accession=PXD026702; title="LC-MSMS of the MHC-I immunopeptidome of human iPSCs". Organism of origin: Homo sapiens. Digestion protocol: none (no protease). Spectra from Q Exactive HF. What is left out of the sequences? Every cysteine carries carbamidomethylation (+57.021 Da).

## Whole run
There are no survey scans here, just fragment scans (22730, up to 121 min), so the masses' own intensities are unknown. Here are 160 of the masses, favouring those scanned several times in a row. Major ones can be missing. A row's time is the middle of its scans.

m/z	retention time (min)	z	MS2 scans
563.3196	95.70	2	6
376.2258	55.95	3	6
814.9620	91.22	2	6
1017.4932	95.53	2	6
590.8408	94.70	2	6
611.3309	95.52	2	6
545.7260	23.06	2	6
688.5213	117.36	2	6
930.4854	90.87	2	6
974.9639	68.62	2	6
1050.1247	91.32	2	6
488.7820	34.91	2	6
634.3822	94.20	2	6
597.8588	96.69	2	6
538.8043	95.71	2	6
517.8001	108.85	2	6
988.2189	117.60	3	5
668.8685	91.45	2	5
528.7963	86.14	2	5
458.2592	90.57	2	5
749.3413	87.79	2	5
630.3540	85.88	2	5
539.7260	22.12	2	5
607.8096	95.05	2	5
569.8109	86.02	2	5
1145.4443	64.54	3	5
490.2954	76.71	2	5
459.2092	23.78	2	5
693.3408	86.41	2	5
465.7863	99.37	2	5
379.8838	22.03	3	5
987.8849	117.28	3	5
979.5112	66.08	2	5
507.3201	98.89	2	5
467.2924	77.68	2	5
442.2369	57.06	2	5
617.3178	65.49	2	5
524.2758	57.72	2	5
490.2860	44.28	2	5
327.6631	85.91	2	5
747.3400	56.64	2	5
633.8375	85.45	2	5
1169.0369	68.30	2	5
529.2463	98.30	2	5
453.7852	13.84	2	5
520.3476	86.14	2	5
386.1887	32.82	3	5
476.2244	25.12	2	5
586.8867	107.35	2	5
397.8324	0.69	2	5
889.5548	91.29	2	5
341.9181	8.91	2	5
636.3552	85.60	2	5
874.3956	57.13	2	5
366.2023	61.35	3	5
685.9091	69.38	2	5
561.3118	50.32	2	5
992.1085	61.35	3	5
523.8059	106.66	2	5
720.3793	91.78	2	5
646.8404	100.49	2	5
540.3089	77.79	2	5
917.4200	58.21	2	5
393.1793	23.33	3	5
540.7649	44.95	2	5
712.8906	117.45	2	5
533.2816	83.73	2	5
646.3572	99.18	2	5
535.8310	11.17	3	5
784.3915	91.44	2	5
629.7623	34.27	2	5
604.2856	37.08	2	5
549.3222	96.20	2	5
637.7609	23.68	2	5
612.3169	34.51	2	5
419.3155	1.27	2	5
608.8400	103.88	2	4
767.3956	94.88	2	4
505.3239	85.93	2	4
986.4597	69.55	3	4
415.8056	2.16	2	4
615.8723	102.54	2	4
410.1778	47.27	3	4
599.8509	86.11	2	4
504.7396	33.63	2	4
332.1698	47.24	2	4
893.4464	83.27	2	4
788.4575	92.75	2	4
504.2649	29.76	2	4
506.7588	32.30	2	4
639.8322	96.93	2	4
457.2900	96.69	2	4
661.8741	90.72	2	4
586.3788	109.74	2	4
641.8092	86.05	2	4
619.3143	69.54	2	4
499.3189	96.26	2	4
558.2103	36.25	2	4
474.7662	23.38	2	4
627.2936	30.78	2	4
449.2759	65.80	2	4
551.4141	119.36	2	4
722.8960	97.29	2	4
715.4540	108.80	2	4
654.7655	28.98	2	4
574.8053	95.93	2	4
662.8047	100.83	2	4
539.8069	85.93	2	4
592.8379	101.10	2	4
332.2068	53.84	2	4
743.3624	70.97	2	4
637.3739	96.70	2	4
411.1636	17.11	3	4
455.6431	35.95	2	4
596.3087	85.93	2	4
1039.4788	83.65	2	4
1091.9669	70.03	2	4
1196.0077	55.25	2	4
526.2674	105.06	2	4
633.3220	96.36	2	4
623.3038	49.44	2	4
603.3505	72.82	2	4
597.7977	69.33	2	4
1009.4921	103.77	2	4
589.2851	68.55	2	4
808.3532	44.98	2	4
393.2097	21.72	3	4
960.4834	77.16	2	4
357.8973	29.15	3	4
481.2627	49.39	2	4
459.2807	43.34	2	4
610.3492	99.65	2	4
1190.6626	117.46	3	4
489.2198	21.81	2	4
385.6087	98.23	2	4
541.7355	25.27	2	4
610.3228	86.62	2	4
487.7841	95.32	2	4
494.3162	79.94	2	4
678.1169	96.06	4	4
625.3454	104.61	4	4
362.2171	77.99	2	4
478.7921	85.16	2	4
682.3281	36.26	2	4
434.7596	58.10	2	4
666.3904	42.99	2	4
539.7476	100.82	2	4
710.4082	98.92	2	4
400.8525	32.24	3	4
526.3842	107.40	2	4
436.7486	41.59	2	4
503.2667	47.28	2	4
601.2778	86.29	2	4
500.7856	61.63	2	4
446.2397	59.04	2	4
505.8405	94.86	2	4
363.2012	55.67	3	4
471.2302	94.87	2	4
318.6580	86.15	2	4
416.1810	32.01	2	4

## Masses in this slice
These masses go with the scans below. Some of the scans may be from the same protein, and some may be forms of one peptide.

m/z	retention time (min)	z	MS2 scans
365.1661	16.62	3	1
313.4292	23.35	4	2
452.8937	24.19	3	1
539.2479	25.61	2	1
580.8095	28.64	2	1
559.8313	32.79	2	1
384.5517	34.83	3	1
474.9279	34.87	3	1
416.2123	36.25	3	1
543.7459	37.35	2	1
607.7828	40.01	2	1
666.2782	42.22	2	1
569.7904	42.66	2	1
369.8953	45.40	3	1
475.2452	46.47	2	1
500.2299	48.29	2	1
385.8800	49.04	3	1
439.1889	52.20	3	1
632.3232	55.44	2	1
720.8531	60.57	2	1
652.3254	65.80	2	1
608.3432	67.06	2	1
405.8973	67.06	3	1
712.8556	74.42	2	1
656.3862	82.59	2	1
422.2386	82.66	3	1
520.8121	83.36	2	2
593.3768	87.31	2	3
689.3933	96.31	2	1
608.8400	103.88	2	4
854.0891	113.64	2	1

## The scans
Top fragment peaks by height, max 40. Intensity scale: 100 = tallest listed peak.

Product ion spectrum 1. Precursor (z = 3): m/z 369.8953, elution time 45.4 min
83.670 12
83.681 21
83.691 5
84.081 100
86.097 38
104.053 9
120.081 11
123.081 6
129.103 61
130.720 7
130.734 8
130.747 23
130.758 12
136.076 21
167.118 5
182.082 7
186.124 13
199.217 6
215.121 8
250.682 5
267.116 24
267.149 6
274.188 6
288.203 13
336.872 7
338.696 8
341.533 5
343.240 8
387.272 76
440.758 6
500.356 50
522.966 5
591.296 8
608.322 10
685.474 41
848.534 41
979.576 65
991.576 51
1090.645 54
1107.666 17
Identified fragments: imm. K-17 = 84.08 | imm. L/I = 86.10 | imm. M = 104.05 | imm. Y = 136.08 | internal GK = 186.12 | y4^2 = 250.68 | y2 = 274.19 | y6^2 = 343.24 | y3 = 387.27 | y4 = 500.36 | b5-17 = 591.30 | b5 = 608.32 | y6 = 685.47 | y7 = 848.53 | y8 = 979.58 | prec = 1107.67
ID: KMYGKIIRV (99%)
Source protein: Polypyrimidine tract-binding protein 2 (PTBP2, Q9UKA9)

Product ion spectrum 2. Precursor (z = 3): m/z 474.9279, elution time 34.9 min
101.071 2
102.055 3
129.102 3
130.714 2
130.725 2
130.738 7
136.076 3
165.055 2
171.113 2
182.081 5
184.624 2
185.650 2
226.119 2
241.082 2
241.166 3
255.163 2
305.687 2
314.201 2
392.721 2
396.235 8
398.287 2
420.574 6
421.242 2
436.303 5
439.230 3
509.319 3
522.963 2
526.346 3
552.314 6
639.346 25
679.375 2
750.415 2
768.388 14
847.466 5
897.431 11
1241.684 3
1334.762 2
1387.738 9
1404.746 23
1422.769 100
Identified fragments: imm. Q = 101.07 | imm. E = 102.06 | imm. Y = 136.08 | y1 = 182.08 | b4-17^2 = 255.16 | b6^2 = 392.72 | b3 = 398.29 | y3 = 439.23 | b4-17 = 509.32 | b4 = 526.35 | y4 = 552.31 | y5 = 639.35 | y6 = 768.39 | y7 = 897.43 | prec = 1422.77
ID: RKIQEESLRTY (99%)
Source protein: Eukaryotic translation initiation factor 3 subunit C-like protein (EIF3CL, B5ME19) (or a close relative)

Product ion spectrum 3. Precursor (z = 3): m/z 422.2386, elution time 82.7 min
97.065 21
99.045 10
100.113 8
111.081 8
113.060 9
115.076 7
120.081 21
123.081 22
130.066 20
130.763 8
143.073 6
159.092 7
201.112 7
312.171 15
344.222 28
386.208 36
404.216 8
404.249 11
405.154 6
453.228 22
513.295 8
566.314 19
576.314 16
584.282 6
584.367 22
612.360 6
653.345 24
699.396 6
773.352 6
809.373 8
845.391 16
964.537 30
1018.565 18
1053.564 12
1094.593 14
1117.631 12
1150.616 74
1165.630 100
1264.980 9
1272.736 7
Identified fragments: imm. F = 120.08 | imm. W = 159.09 | y3 = 453.23 | internal ARVW = 513.30 | y4 = 566.31 | a5 = 584.37 | b5 = 612.36 | y5 = 653.35 | b6 = 699.40 | y8 = 1094.59 | y9 = 1165.63
ID: VARVWSLMRF (99%)
Source protein: MICOS complex subunit MIC13 (MICOS13, Q5XKP0)

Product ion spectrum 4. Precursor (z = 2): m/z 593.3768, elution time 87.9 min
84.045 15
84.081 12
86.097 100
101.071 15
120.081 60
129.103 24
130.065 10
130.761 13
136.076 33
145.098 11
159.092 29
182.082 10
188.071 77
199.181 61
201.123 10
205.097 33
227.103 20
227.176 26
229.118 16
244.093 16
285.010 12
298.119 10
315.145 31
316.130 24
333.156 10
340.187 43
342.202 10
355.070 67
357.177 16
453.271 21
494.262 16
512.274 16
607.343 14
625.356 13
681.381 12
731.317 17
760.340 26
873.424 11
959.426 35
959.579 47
Identified fragments: imm. E-18 = 84.05 | imm. K-17 = 84.08 | imm. L/I = 86.10 | a2 = 199.18 | b2 = 227.18 | internal EIV = 342.20 | y9 = 959.58
ID: LLSEIVGTIKL (45%)
Source protein: AP-1 complex subunit mu-2 (AP1M2, Q9Y6Q5), if the peptide is right

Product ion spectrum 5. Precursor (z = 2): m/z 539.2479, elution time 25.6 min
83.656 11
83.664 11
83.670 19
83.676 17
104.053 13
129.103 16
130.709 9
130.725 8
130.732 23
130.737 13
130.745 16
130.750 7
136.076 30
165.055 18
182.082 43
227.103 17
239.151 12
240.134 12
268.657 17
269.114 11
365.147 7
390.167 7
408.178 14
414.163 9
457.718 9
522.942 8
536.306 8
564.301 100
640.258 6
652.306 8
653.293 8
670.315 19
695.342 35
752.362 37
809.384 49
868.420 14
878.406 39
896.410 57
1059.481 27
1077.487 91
Identified fragments: imm. M = 104.05 | imm. Y = 136.08 | y1 = 182.08 | b2-17 = 239.15 | y2 = 269.11 | y4-18 = 365.15 | a5 = 536.31 | b5 = 564.30 | b6 = 695.34 | b7 = 752.36 | b8 = 809.38 | a9 = 868.42 | b9-18 = 878.41 | b9 = 896.41 | prec = 1077.49
ID: RVNGHMGGSY (99%)
Source protein: Ceramide synthase 5 (CERS5, Q8N5B7)

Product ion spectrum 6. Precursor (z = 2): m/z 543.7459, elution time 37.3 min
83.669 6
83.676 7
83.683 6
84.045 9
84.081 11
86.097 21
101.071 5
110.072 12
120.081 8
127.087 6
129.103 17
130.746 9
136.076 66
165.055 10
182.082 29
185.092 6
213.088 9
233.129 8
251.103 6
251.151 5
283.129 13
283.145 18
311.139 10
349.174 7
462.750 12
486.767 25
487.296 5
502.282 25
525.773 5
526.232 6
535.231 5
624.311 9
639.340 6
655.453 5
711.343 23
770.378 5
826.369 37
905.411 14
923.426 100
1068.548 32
Identified fragments: imm. Q-17 = 84.05 | imm. Q = 101.07 | imm. F = 120.08 | imm. Y = 136.08 | internal PD-28 = 185.09 | internal PD = 213.09 | a2 = 233.13 | prec-17^2 = 535.23 | y5 = 624.31 | y6 = 711.34 | y7 = 826.37 | y8-18 = 905.41 | y8 = 923.43
ID: YPDSSQSRF (99%)
Source protein: E3 ubiquitin-protein ligase RNF139 (RNF139, Q8WU17)

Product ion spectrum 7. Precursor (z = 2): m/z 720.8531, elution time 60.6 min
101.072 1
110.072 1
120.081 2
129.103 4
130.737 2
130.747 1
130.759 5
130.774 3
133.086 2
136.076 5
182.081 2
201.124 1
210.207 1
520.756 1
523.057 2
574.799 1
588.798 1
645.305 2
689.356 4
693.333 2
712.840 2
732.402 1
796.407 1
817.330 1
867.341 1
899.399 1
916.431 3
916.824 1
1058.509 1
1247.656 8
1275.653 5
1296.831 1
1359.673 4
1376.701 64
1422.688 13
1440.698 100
Identified fragments: imm. F = 120.08 | y2-64 = 201.12 | b9^2 = 588.80 | b5 = 645.31 | y6-64 = 732.40 | y6 = 796.41 | b7-17 = 899.40 | b7 = 916.43 | a10 = 1247.66 | b10 = 1275.65 | prec = 1440.70
ID: RMLEDRDLFVM[Oxidation] (90%)
Source protein: Eukaryotic translation initiation factor 3 subunit A (EIF3A, Q14152)

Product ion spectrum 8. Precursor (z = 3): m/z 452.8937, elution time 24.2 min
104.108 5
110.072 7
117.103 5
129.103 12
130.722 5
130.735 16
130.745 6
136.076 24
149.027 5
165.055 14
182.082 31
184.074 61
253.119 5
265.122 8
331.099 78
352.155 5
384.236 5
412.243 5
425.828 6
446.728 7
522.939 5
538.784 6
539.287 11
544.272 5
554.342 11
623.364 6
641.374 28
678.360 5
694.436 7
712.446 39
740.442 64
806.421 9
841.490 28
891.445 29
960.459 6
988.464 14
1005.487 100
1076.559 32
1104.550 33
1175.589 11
Identified fragments: imm. H = 110.07 | imm. Y = 136.08 | y1 = 182.08 | y2 = 253.12 | b9-17^2 = 544.27 | b7 = 891.45 | b8-17 = 988.46 | b8 = 1005.49 | a9 = 1076.56 | b9 = 1104.55 | b10 = 1175.59
ID: RKNEPEHNVAY (90%)
Source protein: E3 ubiquitin-protein ligase CHFR (CHFR, Q96EP1)
Likely interfering peptide: VQRVASVM[Oxidation], charge 2, m/z 453.25; its peaks: y2 = 265.12 | y3 = 352.16 | b3 = 384.24 | b5 = 554.34 | b6 = 641.37 | y6 = 678.36 | b7 = 740.44 | y7 = 806.42

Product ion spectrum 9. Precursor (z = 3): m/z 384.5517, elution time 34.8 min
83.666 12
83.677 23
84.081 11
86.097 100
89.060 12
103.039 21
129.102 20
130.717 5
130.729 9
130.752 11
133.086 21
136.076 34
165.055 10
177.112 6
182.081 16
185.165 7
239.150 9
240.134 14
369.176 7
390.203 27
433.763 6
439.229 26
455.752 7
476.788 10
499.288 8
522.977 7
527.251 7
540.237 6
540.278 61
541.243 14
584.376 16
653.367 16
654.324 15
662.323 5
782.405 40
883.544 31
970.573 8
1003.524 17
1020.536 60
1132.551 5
Identified fragments: imm. K-17 = 84.08 | imm. L/I = 86.10 | imm. Y = 136.08 | b3-17^2 = 177.11 | y1 = 182.08 | y3 = 439.23 | y7^2 = 455.75 | b8-18^2 = 476.79 | b4 = 499.29 | y4 = 540.28 | y5 = 653.37 | y6 = 782.41 | b8 = 970.57
ID: LQKEITTRY (99%)
Source protein: Epithelial cell adhesion molecule (EPCAM, P16422)

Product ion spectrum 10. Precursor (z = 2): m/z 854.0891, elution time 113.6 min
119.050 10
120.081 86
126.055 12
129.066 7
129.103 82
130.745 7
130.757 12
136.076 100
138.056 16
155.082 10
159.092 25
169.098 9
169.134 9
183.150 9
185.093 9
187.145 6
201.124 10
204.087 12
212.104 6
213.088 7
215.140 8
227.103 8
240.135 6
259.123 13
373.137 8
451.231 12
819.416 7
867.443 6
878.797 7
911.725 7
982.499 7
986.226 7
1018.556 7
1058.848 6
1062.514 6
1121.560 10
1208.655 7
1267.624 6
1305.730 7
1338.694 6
Identified fragments: no ion series assigned
ID: not identified

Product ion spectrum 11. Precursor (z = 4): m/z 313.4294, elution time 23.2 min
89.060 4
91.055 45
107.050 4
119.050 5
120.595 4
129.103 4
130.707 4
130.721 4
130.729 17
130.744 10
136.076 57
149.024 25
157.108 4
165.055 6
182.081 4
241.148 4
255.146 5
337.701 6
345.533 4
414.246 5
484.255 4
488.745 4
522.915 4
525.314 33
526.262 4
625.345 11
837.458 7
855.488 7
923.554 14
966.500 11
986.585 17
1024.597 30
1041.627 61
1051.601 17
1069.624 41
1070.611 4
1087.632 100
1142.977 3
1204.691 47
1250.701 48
Identified fragments: imm. Y = 136.08 | y1 = 182.08 | b3 = 414.25 | b4-17 = 526.26 | y6 = 837.46 | b6 = 855.49 | y7 = 966.50 | a8 = 1041.63 | b8 = 1069.62 | prec = 1250.70
ID: RKEERRITY (90%)
Source protein: Eukaryotic translation initiation factor 3 subunit A (EIF3A, Q14152)

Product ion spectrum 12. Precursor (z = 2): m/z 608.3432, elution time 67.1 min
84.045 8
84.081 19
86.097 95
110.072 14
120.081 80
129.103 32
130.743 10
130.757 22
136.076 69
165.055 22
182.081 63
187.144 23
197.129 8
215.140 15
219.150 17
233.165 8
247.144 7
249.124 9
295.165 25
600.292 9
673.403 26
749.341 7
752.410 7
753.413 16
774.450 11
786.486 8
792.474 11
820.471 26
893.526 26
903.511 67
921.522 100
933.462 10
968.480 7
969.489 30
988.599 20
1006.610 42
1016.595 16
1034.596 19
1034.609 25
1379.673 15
Identified fragments: imm. K-17 = 84.08 | imm. L/I = 86.10 | imm. F = 120.08 | imm. Y = 136.08 | y1 = 182.08 | internal TI-28 = 187.14 | internal PV = 197.13 | internal TI = 215.14 | internal VF-28 = 219.15 | internal VF = 247.14 | internal FT = 249.12 | y2 = 295.17 | b6 = 673.40 | a7 = 792.47 | b7 = 820.47 | a8 = 893.53 | b8-18 = 903.51 | b8 = 921.52 | a9 = 1006.61 | b9-18 = 1016.60 | b9 = 1034.61
ID: KKYGPVFTIY (90%)
Source protein: Cytochrome P450 2S1 (CYP2S1, Q96SQ9)

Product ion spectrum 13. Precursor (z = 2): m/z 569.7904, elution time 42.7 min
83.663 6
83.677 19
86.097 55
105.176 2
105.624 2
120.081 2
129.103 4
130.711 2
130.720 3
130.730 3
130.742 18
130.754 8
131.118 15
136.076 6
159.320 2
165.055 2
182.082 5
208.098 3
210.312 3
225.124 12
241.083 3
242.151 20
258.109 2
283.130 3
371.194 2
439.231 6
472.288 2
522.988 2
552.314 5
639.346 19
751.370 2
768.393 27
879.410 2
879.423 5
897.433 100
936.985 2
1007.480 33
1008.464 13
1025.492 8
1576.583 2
Relative to scan 2, the neutral mass is about 284.20 Da lighter. Shared peaks include that scan's y1, y3, y4, y5, y6 and y7. Shifted by that mass: scan 2's b4 to 242.15 (b2 here).
Identified fragments: imm. L/I = 86.10 | imm. Y = 136.08 | y1 = 182.08 | b2-17 = 225.12 | b2 = 242.15 | internal QE = 258.11 | y2 = 283.13 | b3 = 371.19 | y3 = 439.23 | y4 = 552.31 | y5 = 639.35 | y6-17 = 751.37 | y6 = 768.39 | y7-18 = 879.42 | y7 = 897.43 | y8-18 = 1007.48 | y8-17 = 1008.46 | y8 = 1025.49
ID: IQEESLRTY (99%)
Source protein: Eukaryotic translation initiation factor 3 subunit C-like protein (EIF3CL, B5ME19) (or a close relative)

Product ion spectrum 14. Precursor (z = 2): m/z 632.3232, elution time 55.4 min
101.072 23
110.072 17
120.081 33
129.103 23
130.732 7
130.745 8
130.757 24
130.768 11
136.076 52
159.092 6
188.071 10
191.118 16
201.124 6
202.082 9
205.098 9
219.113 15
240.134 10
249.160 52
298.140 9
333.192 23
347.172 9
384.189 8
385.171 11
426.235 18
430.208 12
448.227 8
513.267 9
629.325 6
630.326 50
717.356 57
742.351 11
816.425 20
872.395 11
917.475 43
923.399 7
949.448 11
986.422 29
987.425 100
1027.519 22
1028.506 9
Identified fragments: imm. Q = 101.07 | imm. F = 120.08 | imm. W = 159.09 | a2 = 191.12 | internal TV = 201.12 | y1 = 205.10 | b2 = 219.11 | internal PAE = 298.14 | y2 = 333.19 | b3 = 347.17 | internal SPAE = 385.17 | internal PAEK = 426.24 | b4-18 = 430.21 | y5 = 630.33 | y6 = 717.36 | y7 = 816.43 | y8 = 917.48 | y9-18 = 1027.52 | y9-17 = 1028.51
ID: FAQTVSPAEKW (99%)
Source protein: Fascin (FSCN1, Q16658)

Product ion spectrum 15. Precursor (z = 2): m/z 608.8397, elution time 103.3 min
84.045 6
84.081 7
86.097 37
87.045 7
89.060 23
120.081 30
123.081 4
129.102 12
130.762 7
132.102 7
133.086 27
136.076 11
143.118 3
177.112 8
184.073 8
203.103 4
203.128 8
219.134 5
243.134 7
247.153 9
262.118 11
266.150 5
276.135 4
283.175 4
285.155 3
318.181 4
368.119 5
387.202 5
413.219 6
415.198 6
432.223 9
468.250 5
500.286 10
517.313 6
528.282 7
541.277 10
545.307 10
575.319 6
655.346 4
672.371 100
Identified fragments: imm. Q-17 = 84.05 | imm. L/I = 86.10 | imm. F = 120.08 | y1 = 132.10 | a2 = 143.12 | y2-17 = 243.13 | internal FN = 262.12 | internal PPA = 266.15 | internal FQ = 276.14 | b3 = 318.18 | internal PPAF = 413.22 | b4-17 = 415.20 | b4 = 432.22 | a5 = 517.31 | b5-17 = 528.28 | internal PPAFQ = 541.28 | b5 = 545.31 | y5 = 575.32 | y6-17 = 655.35 | y6 = 672.37
ID: GLFNIPPAFQL (99%)
Source protein: Cytochrome P450 2S1 (CYP2S1, Q96SQ9)

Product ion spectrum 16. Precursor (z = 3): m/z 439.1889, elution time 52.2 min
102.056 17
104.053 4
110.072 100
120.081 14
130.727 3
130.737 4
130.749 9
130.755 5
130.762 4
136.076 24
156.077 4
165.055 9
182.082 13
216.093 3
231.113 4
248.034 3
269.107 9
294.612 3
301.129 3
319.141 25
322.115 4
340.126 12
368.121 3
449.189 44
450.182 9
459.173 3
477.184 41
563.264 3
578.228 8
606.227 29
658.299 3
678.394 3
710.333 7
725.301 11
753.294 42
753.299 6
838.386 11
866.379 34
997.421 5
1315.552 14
Identified fragments: imm. E = 102.06 | imm. M = 104.05 | imm. H = 110.07 | imm. F = 120.08 | imm. Y = 136.08 | y1 = 182.08 | internal MH = 269.11 | b5-18^2 = 294.61 | y2-18 = 301.13 | y2 = 319.14 | b3-18 = 322.12 | b3 = 340.13 | a4 = 449.19 | y3 = 450.18 | b4-18 = 459.17 | b4 = 477.18 | y4 = 563.26 | a5 = 578.23 | b5 = 606.23 | y5 = 710.33 | a6 = 725.30 | b6 = 753.29 | a7 = 838.39 | b7 = 866.38 | b8 = 997.42 | prec = 1315.55
ID: HSDHEFLMHY (99%)
Source protein: Arylsulfatase L (ARSL, P51690)

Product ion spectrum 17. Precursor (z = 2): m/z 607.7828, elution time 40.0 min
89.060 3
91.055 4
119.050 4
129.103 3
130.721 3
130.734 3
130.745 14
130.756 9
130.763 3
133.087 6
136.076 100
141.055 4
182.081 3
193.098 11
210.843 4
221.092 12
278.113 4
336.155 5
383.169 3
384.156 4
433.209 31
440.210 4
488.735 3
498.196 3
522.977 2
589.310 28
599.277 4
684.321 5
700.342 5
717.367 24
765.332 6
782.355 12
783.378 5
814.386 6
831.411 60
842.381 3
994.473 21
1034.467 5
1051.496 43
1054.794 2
Identified fragments: imm. Y = 136.08 | a2 = 193.10 | b2 = 221.09 | internal YN = 278.11 | y3 = 336.16 | b6-17^2 = 383.17 | b3 = 384.16 | y4 = 433.21 | b7^2 = 440.21 | b8^2 = 488.74 | b4 = 498.20 | y5 = 589.31 | y6-17 = 700.34 | y6 = 717.37 | b6-17 = 765.33 | b6 = 782.36 | y7-17 = 814.39 | y7 = 831.41 | y8 = 994.47 | y9-17 = 1034.47 | y9 = 1051.50
ID: YGYNQRPPYG (99%)
Source protein: RNA guanine-N7 methyltransferase activating subunit (RAMAC, Q9BTL3) (or a close relative)

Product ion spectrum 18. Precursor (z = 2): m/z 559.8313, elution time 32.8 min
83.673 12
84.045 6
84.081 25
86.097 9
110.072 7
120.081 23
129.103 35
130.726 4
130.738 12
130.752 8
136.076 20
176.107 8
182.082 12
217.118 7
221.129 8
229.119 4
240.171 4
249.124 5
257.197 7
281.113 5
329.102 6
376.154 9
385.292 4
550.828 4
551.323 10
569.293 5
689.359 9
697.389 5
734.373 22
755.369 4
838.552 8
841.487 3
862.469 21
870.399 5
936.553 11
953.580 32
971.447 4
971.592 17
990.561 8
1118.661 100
Identified fragments: imm. K-17 = 84.08 | imm. L/I = 86.10 | imm. F = 120.08 | b2-17 = 240.17 | b2 = 257.20 | y2 = 281.11 | b3 = 385.29 | prec-18^2 = 550.83 | prec-17^2 = 551.32 | internal PKDLD = 569.29 | y6 = 734.37 | b7 = 838.55 | y7 = 862.47 | b8-17 = 936.55 | b8 = 953.58 | y8 = 990.56 | prec = 1118.66
ID: KKKPKDLDF (99%)
Source protein: SURP and G-patch domain-containing protein 2 (SUGP2, Q8IX01)

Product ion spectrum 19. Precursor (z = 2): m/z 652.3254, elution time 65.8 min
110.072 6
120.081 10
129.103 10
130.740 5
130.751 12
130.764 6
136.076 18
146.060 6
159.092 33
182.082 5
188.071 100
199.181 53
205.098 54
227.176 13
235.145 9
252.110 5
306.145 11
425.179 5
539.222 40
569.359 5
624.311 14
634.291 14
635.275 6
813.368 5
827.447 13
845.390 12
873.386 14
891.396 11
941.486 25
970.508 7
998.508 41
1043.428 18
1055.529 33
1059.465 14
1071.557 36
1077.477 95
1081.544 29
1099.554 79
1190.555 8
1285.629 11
Identified fragments: imm. W = 159.09 | a2 = 199.18 | y1 = 205.10 | b2 = 227.18 | y2 = 306.15 | b4 = 569.36 | b6 = 827.45 | y7-18 = 873.39 | y7 = 891.40 | b7 = 941.49 | a8 = 970.51 | b8 = 998.51 | y8-18 = 1059.47 | a9 = 1071.56 | y8 = 1077.48 | b9-18 = 1081.54 | b9 = 1099.55 | y9 = 1190.56
ID: IIWREENGTW (99%)
Source protein: Protein SEC13 homolog (SEC13, P55735)

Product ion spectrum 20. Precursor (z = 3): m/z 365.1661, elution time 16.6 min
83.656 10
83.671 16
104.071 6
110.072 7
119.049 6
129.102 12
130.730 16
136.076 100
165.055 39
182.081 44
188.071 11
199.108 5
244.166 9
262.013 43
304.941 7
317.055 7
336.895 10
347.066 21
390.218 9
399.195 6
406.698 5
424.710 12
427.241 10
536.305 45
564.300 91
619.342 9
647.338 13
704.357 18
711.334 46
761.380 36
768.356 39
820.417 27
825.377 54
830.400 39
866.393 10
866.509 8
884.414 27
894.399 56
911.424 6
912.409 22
Relative to scan 5, the neutral mass is about 16.00 Da heavier. Recurring here: scan 5's b5 and y1. Shifted by that mass: that scan's b6 to 711.33, b7 to 768.36, b8 to 825.38, b9 to 912.41.
Identified fragments: imm. H = 110.07 | imm. Y = 136.08 | y1 = 182.08 | b4 = 427.24 | a5 = 536.31 | b5 = 564.30 | b6-64 = 647.34 | b7-64 = 704.36 | b6 = 711.33 | b8-64 = 761.38 | b7 = 768.36 | b8 = 825.38 | a9 = 884.41 | b9-18 = 894.40 | b9 = 912.41
ID: RVNGHM[Oxidation]GGSY (99%)
Source protein: Ceramide synthase 5 (CERS5, Q8N5B7)

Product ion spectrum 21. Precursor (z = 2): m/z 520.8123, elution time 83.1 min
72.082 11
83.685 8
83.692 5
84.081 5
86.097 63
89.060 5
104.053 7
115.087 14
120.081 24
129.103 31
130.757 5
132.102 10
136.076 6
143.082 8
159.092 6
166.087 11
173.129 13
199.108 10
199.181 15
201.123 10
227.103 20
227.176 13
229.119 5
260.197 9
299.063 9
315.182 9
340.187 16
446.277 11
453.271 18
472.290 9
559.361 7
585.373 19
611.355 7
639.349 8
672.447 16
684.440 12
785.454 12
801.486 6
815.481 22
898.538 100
Identified fragments: imm. K-17 = 84.08 | imm. L/I = 86.10 | a2 = 115.09 | y1 = 132.10 | b2 = 143.08 | imm. W = 159.09 | internal PE-28 = 199.11 | internal II-28 = 199.18 | internal PE = 227.10 | internal II = 227.18 | y2 = 260.20 | internal WK = 315.18 | internal PEI = 340.19 | y3 = 446.28 | internal PEII = 453.27 | y4 = 559.36 | internal PEIIW = 639.35 | y5 = 672.45 | y6 = 801.49 | y7 = 898.54
ID: AAPEIIWKL (99%)
Source protein: TATA box-binding protein-associated factor RNA polymerase I subunit A (TAF1A, Q15573)

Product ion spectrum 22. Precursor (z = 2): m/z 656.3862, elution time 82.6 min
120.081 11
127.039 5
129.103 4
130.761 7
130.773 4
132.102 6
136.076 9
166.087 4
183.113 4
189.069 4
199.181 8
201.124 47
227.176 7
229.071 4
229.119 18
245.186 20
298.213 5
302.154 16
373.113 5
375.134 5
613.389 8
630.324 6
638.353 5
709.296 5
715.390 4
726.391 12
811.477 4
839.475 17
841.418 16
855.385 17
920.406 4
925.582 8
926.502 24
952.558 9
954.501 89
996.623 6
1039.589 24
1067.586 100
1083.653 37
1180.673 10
Identified fragments: y1 = 132.10 | a2 = 201.12 | y2-18 = 227.18 | b2 = 229.12 | y2 = 245.19 | b6 = 630.32 | b8 = 841.42 | y8 = 925.58 | a9 = 926.50 | b9 = 954.50 | y9 = 996.62 | a10 = 1039.59 | b10 = 1067.59 | y10 = 1083.65 | b11 = 1180.67
ID: DISASRPNILLL (99%)
Source protein: Arylsulfatase L (ARSL, P51690)

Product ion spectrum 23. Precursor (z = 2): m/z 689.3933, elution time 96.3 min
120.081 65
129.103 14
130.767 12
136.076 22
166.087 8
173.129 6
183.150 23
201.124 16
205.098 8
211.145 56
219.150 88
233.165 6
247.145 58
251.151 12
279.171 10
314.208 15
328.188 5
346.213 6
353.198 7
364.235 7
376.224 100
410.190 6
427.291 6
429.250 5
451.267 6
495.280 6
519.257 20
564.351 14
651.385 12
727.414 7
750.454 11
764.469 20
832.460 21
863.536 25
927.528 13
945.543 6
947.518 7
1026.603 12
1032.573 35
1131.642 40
Identified fragments: imm. F = 120.08 | imm. Y = 136.08 | internal SL-28 = 173.13 | internal SL = 201.12 | a2 = 219.15 | b2 = 247.15 | internal LH = 251.15 | internal LSL = 314.21 | b3 = 346.21 | internal LLH = 364.24 | internal LSLL = 427.29 | internal SLLH = 451.27 | y4 = 519.26 | y6-18 = 727.41 | y7 = 832.46 | y8-18 = 927.53 | y8 = 945.54 | y9 = 1032.57 | y10 = 1131.64
ID: FVVSLSLLHLYS (90%)
Source protein: Signal transducer CD24 (CD24, P25063)

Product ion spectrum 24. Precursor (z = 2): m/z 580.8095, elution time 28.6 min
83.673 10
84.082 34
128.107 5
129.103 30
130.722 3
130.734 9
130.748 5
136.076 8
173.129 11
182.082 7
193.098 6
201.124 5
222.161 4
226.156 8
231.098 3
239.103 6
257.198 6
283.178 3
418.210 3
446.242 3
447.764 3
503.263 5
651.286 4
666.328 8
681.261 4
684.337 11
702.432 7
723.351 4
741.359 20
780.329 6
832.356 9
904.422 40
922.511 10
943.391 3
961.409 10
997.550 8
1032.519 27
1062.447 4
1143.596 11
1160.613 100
Identified fragments: imm. K-17 = 84.08 | imm. Y = 136.08 | y1 = 182.08 | y2 = 239.10 | b2 = 257.20 | internal GPK = 283.18 | internal KYGP = 446.24 | internal PKGYG = 503.26 | y6 = 684.34 | b6 = 702.43 | y7 = 741.36 | y8 = 904.42 | b8 = 922.51 | y9 = 1032.52 | prec = 1160.61
ID: KKYGPKGYGY (99%)
Source protein: Cysteine and glycine-rich protein 2 (CSRP2, Q16527) (or a close relative)
Likely interfering peptide: VTEDGNQHVY, charge 2, m/z 581.26; its peaks: b2 = 201.12 | y3 = 418.21 | y7 = 832.36 | y8 = 961.41 | y9 = 1062.45

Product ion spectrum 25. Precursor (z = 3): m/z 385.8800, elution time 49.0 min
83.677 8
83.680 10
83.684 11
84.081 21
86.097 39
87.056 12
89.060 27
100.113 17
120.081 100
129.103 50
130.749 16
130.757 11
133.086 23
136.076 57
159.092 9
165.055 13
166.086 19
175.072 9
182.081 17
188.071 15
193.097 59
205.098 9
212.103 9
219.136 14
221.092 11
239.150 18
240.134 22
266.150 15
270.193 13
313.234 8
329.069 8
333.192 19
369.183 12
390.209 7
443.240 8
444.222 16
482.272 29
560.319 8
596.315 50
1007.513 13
Identified fragments: imm. K-17 = 84.08 | imm. L/I = 86.10 | imm. N = 87.06 | imm. W = 159.09 | y1 = 205.10 | b2 = 270.19 | y2 = 333.19 | y3-18 = 443.24 | y3-17 = 444.22 | b4 = 482.27 | y4 = 560.32 | b5 = 596.32
ID: RLDPNVQKW (98%)
Source protein: Parafibromin (CDC73, Q6P1J9)

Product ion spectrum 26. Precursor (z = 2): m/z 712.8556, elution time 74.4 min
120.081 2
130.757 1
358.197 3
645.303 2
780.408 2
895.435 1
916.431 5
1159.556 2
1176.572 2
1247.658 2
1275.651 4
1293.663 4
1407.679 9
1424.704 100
Relative to scan 7, this peptide measures about 16.00 Da lighter. Shared peaks include that scan's b5, b7 and b10. Moved by the same mass: that scan's y6 to 780.41.
Identified fragments: imm. F = 120.08 | b5 = 645.30 | y6 = 780.41 | y7 = 895.44 | b7 = 916.43 | b9-17 = 1159.56 | a10 = 1247.66 | b10 = 1275.65 | prec = 1424.70
ID: RMLEDRDLFVM (90%)
Source protein: Eukaryotic translation initiation factor 3 subunit A (EIF3A, Q14152)

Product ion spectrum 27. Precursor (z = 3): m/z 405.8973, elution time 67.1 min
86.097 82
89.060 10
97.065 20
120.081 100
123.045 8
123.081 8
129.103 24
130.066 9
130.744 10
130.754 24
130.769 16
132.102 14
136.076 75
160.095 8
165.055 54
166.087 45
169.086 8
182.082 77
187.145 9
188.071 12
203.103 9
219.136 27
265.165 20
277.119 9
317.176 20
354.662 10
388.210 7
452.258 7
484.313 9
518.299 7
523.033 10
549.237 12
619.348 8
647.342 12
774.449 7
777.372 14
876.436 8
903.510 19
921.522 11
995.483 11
Identified fragments: imm. L/I = 86.10 | imm. F = 120.08 | b2^2 = 129.10 | imm. Y = 136.08 | y1 = 182.08 | b8-18^2 = 452.26 | b8-18 = 903.51 | b8 = 921.52
ID: KKYGPVFTIY (90%)
Source protein: Cytochrome P450 2S1 (CYP2S1, Q96SQ9)

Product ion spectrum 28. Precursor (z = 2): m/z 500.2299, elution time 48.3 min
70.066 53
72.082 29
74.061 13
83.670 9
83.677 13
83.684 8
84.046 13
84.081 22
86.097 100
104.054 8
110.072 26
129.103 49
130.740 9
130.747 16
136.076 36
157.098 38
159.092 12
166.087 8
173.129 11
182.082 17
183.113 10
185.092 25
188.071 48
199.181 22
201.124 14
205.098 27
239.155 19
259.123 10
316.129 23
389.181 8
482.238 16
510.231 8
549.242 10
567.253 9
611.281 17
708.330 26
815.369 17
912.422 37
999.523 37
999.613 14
Identified fragments: imm. P = 70.07 | imm. V = 72.08 | imm. T = 74.06 | imm. E-18 = 84.05 | imm. H = 110.07 | a2 = 157.10 | imm. W = 159.09 | b2 = 185.09 | y1 = 205.10 | y2-18 = 316.13 | b8-18^2 = 389.18 | b6-18 = 549.24 | b6 = 567.25 | y7 = 815.37 | y8 = 912.42
ID: SPTGSHVEW (99%)
Source protein: Phosphatidylinositol-3-phosphate phosphatase MTMR1 (MTMR1, Q13613)

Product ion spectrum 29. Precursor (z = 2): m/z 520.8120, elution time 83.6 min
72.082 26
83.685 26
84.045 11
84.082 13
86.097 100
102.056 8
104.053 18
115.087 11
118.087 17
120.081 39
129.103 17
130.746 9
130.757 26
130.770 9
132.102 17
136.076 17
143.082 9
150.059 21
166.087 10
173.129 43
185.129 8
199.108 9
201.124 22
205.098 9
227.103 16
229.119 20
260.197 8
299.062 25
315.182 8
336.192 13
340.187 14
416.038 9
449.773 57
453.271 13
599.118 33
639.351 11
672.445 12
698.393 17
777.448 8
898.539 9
The same precursor as scan 21 and at about the same time. Recurring here: scan 21's b2, y1, y2, y5 and y7.
Identified fragments: imm. E-18 = 84.05 | imm. K-17 = 84.08 | imm. L/I = 86.10 | imm. E = 102.06 | a2 = 115.09 | y1 = 132.10 | b2 = 143.08 | y2 = 260.20 | internal PEI = 340.19 | y7^2 = 449.77 | internal PEII = 453.27 | internal PEIIW = 639.35 | y5 = 672.45 | y7 = 898.54
ID: AAPEIIWKL (98%)
Source protein: TATA box-binding protein-associated factor RNA polymerase I subunit A (TAF1A, Q15573)

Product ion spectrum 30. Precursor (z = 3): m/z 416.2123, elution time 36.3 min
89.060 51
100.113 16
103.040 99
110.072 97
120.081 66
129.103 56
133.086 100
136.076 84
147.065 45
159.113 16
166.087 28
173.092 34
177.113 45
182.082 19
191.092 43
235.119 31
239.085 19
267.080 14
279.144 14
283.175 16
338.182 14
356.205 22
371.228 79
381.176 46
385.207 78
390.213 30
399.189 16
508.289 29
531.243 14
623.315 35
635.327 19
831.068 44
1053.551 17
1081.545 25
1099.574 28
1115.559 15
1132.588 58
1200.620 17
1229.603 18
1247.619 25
Identified fragments: no ion series assigned
ID: not identified

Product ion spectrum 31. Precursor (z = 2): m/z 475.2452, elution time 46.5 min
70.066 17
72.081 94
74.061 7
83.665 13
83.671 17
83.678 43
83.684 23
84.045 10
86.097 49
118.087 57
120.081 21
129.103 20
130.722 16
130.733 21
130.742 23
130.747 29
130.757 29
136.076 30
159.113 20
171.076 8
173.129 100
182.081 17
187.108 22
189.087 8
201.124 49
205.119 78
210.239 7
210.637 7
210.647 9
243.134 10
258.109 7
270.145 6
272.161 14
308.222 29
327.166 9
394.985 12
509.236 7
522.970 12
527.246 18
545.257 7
Identified fragments: imm. V = 72.08 | imm. T = 74.06 | imm. E-18 = 84.05 | imm. L/I = 86.10 | y1 = 118.09 | internal TS-18 = 171.08 | a2 = 173.13 | y2-18 = 187.11 | internal TS = 189.09 | b2 = 201.12 | y2 = 205.12 | internal AEG = 258.11 | b3 = 272.16 | b6-18 = 527.25 | b6 = 545.26
ID: SLAEGSVTSV (90%)
Source protein: X-ray repair cross-complementing protein 5 (XRCC5, P13010)

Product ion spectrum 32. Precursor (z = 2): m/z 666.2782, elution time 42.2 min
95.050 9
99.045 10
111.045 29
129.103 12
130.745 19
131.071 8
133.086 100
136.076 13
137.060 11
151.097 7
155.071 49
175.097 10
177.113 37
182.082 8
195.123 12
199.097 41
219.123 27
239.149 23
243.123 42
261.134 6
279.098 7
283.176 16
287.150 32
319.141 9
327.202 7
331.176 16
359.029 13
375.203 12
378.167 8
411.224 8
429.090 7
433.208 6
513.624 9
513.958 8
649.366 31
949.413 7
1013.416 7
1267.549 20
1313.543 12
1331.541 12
Against scan 16, this peptide measures about 16.00 Da heavier. The peaks in common include that scan's y1 and y2. Moved by the same mass: that scan's b8 to 1013.42.
Identified fragments: imm. Y = 136.08 | y1 = 182.08 | y2 = 319.14 | b8-64 = 949.41 | b8 = 1013.42 | prec = 1331.54
ID: HSDHEFLM[Oxidation]HY (60%)
Source protein: Arylsulfatase L (ARSL, P51690), if the peptide is right

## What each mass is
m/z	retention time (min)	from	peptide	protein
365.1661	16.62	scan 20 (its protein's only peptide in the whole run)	RVNGHM[Oxidation]GGSY	CERS5 (rests on one peptide)
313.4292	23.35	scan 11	RKEERRITY	EIF3A
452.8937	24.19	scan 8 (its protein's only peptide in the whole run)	RKNEPEHNVAY	CHFR (rests on one peptide)
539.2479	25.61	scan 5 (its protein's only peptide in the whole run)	RVNGHMGGSY	CERS5 (rests on one peptide)
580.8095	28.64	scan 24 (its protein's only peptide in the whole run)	KKYGPKGYGY	CSRP2 (or a close relative) (rests on one peptide)
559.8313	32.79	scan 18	KKKPKDLDF	SUGP2
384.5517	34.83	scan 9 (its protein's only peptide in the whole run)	LQKEITTRY	EPCAM (rests on one peptide)
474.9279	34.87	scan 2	RKIQEESLRTY	EIF3CL (or a close relative)
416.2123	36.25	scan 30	no label	-
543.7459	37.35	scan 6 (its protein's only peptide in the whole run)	YPDSSQSRF	RNF139 (rests on one peptide)
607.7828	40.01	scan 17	YGYNQRPPYG	RAMAC (or a close relative)
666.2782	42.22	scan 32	HSDHEFLM[Oxidation]HY (uncertain)	ARSL, if the peptide is right
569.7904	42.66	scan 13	IQEESLRTY	EIF3CL (or a close relative)
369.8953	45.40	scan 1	KMYGKIIRV	PTBP2
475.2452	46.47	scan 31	SLAEGSVTSV	XRCC5
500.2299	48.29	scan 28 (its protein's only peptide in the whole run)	SPTGSHVEW	MTMR1 (rests on one peptide)
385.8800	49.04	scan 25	RLDPNVQKW	CDC73
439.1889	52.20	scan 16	HSDHEFLMHY	ARSL
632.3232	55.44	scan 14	FAQTVSPAEKW	FSCN1
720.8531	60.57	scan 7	RMLEDRDLFVM[Oxidation]	EIF3A
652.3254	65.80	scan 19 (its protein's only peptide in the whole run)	IIWREENGTW	SEC13 (rests on one peptide)
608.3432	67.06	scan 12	KKYGPVFTIY	CYP2S1
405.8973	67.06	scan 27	KKYGPVFTIY	CYP2S1
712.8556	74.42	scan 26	RMLEDRDLFVM	EIF3A
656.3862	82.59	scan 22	DISASRPNILLL	ARSL
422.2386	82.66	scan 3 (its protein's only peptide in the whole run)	VARVWSLMRF	MICOS13 (rests on one peptide)
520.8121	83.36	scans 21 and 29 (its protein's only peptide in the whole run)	AAPEIIWKL	TAF1A (rests on one peptide)
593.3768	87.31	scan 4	LLSEIVGTIKL (only a guess)	AP1M2, if the peptide is right
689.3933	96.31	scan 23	FVVSLSLLHLYS	CD24
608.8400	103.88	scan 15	GLFNIPPAFQL	CYP2S1
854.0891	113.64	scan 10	no label	-

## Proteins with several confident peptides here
- Scans 2 and 13: 2 peptides of Eukaryotic translation initiation factor 3 subunit C-like protein (EIF3CL, B5ME19). These scans cover residues 782-792 of its 914 residues. Each could also come from a close relative.
- Scans 7, 11 and 26: 2 peptides of Eukaryotic translation initiation factor 3 subunit A (EIF3A, Q14152). These scans cover residues 752-762 and 798-806 of its 1382 residues.
- Scans 12, 15 and 27: 2 peptides of Cytochrome P450 2S1 (CYP2S1, Q96SQ9). These scans cover residues 62-71 and 480-490 of its 504 residues.
- Scans 16 and 22: 2 peptides of Arylsulfatase L (ARSL, P51690). These scans cover residues 32-43 and 447-456 of its 589 residues. Scan 32 may belong here too.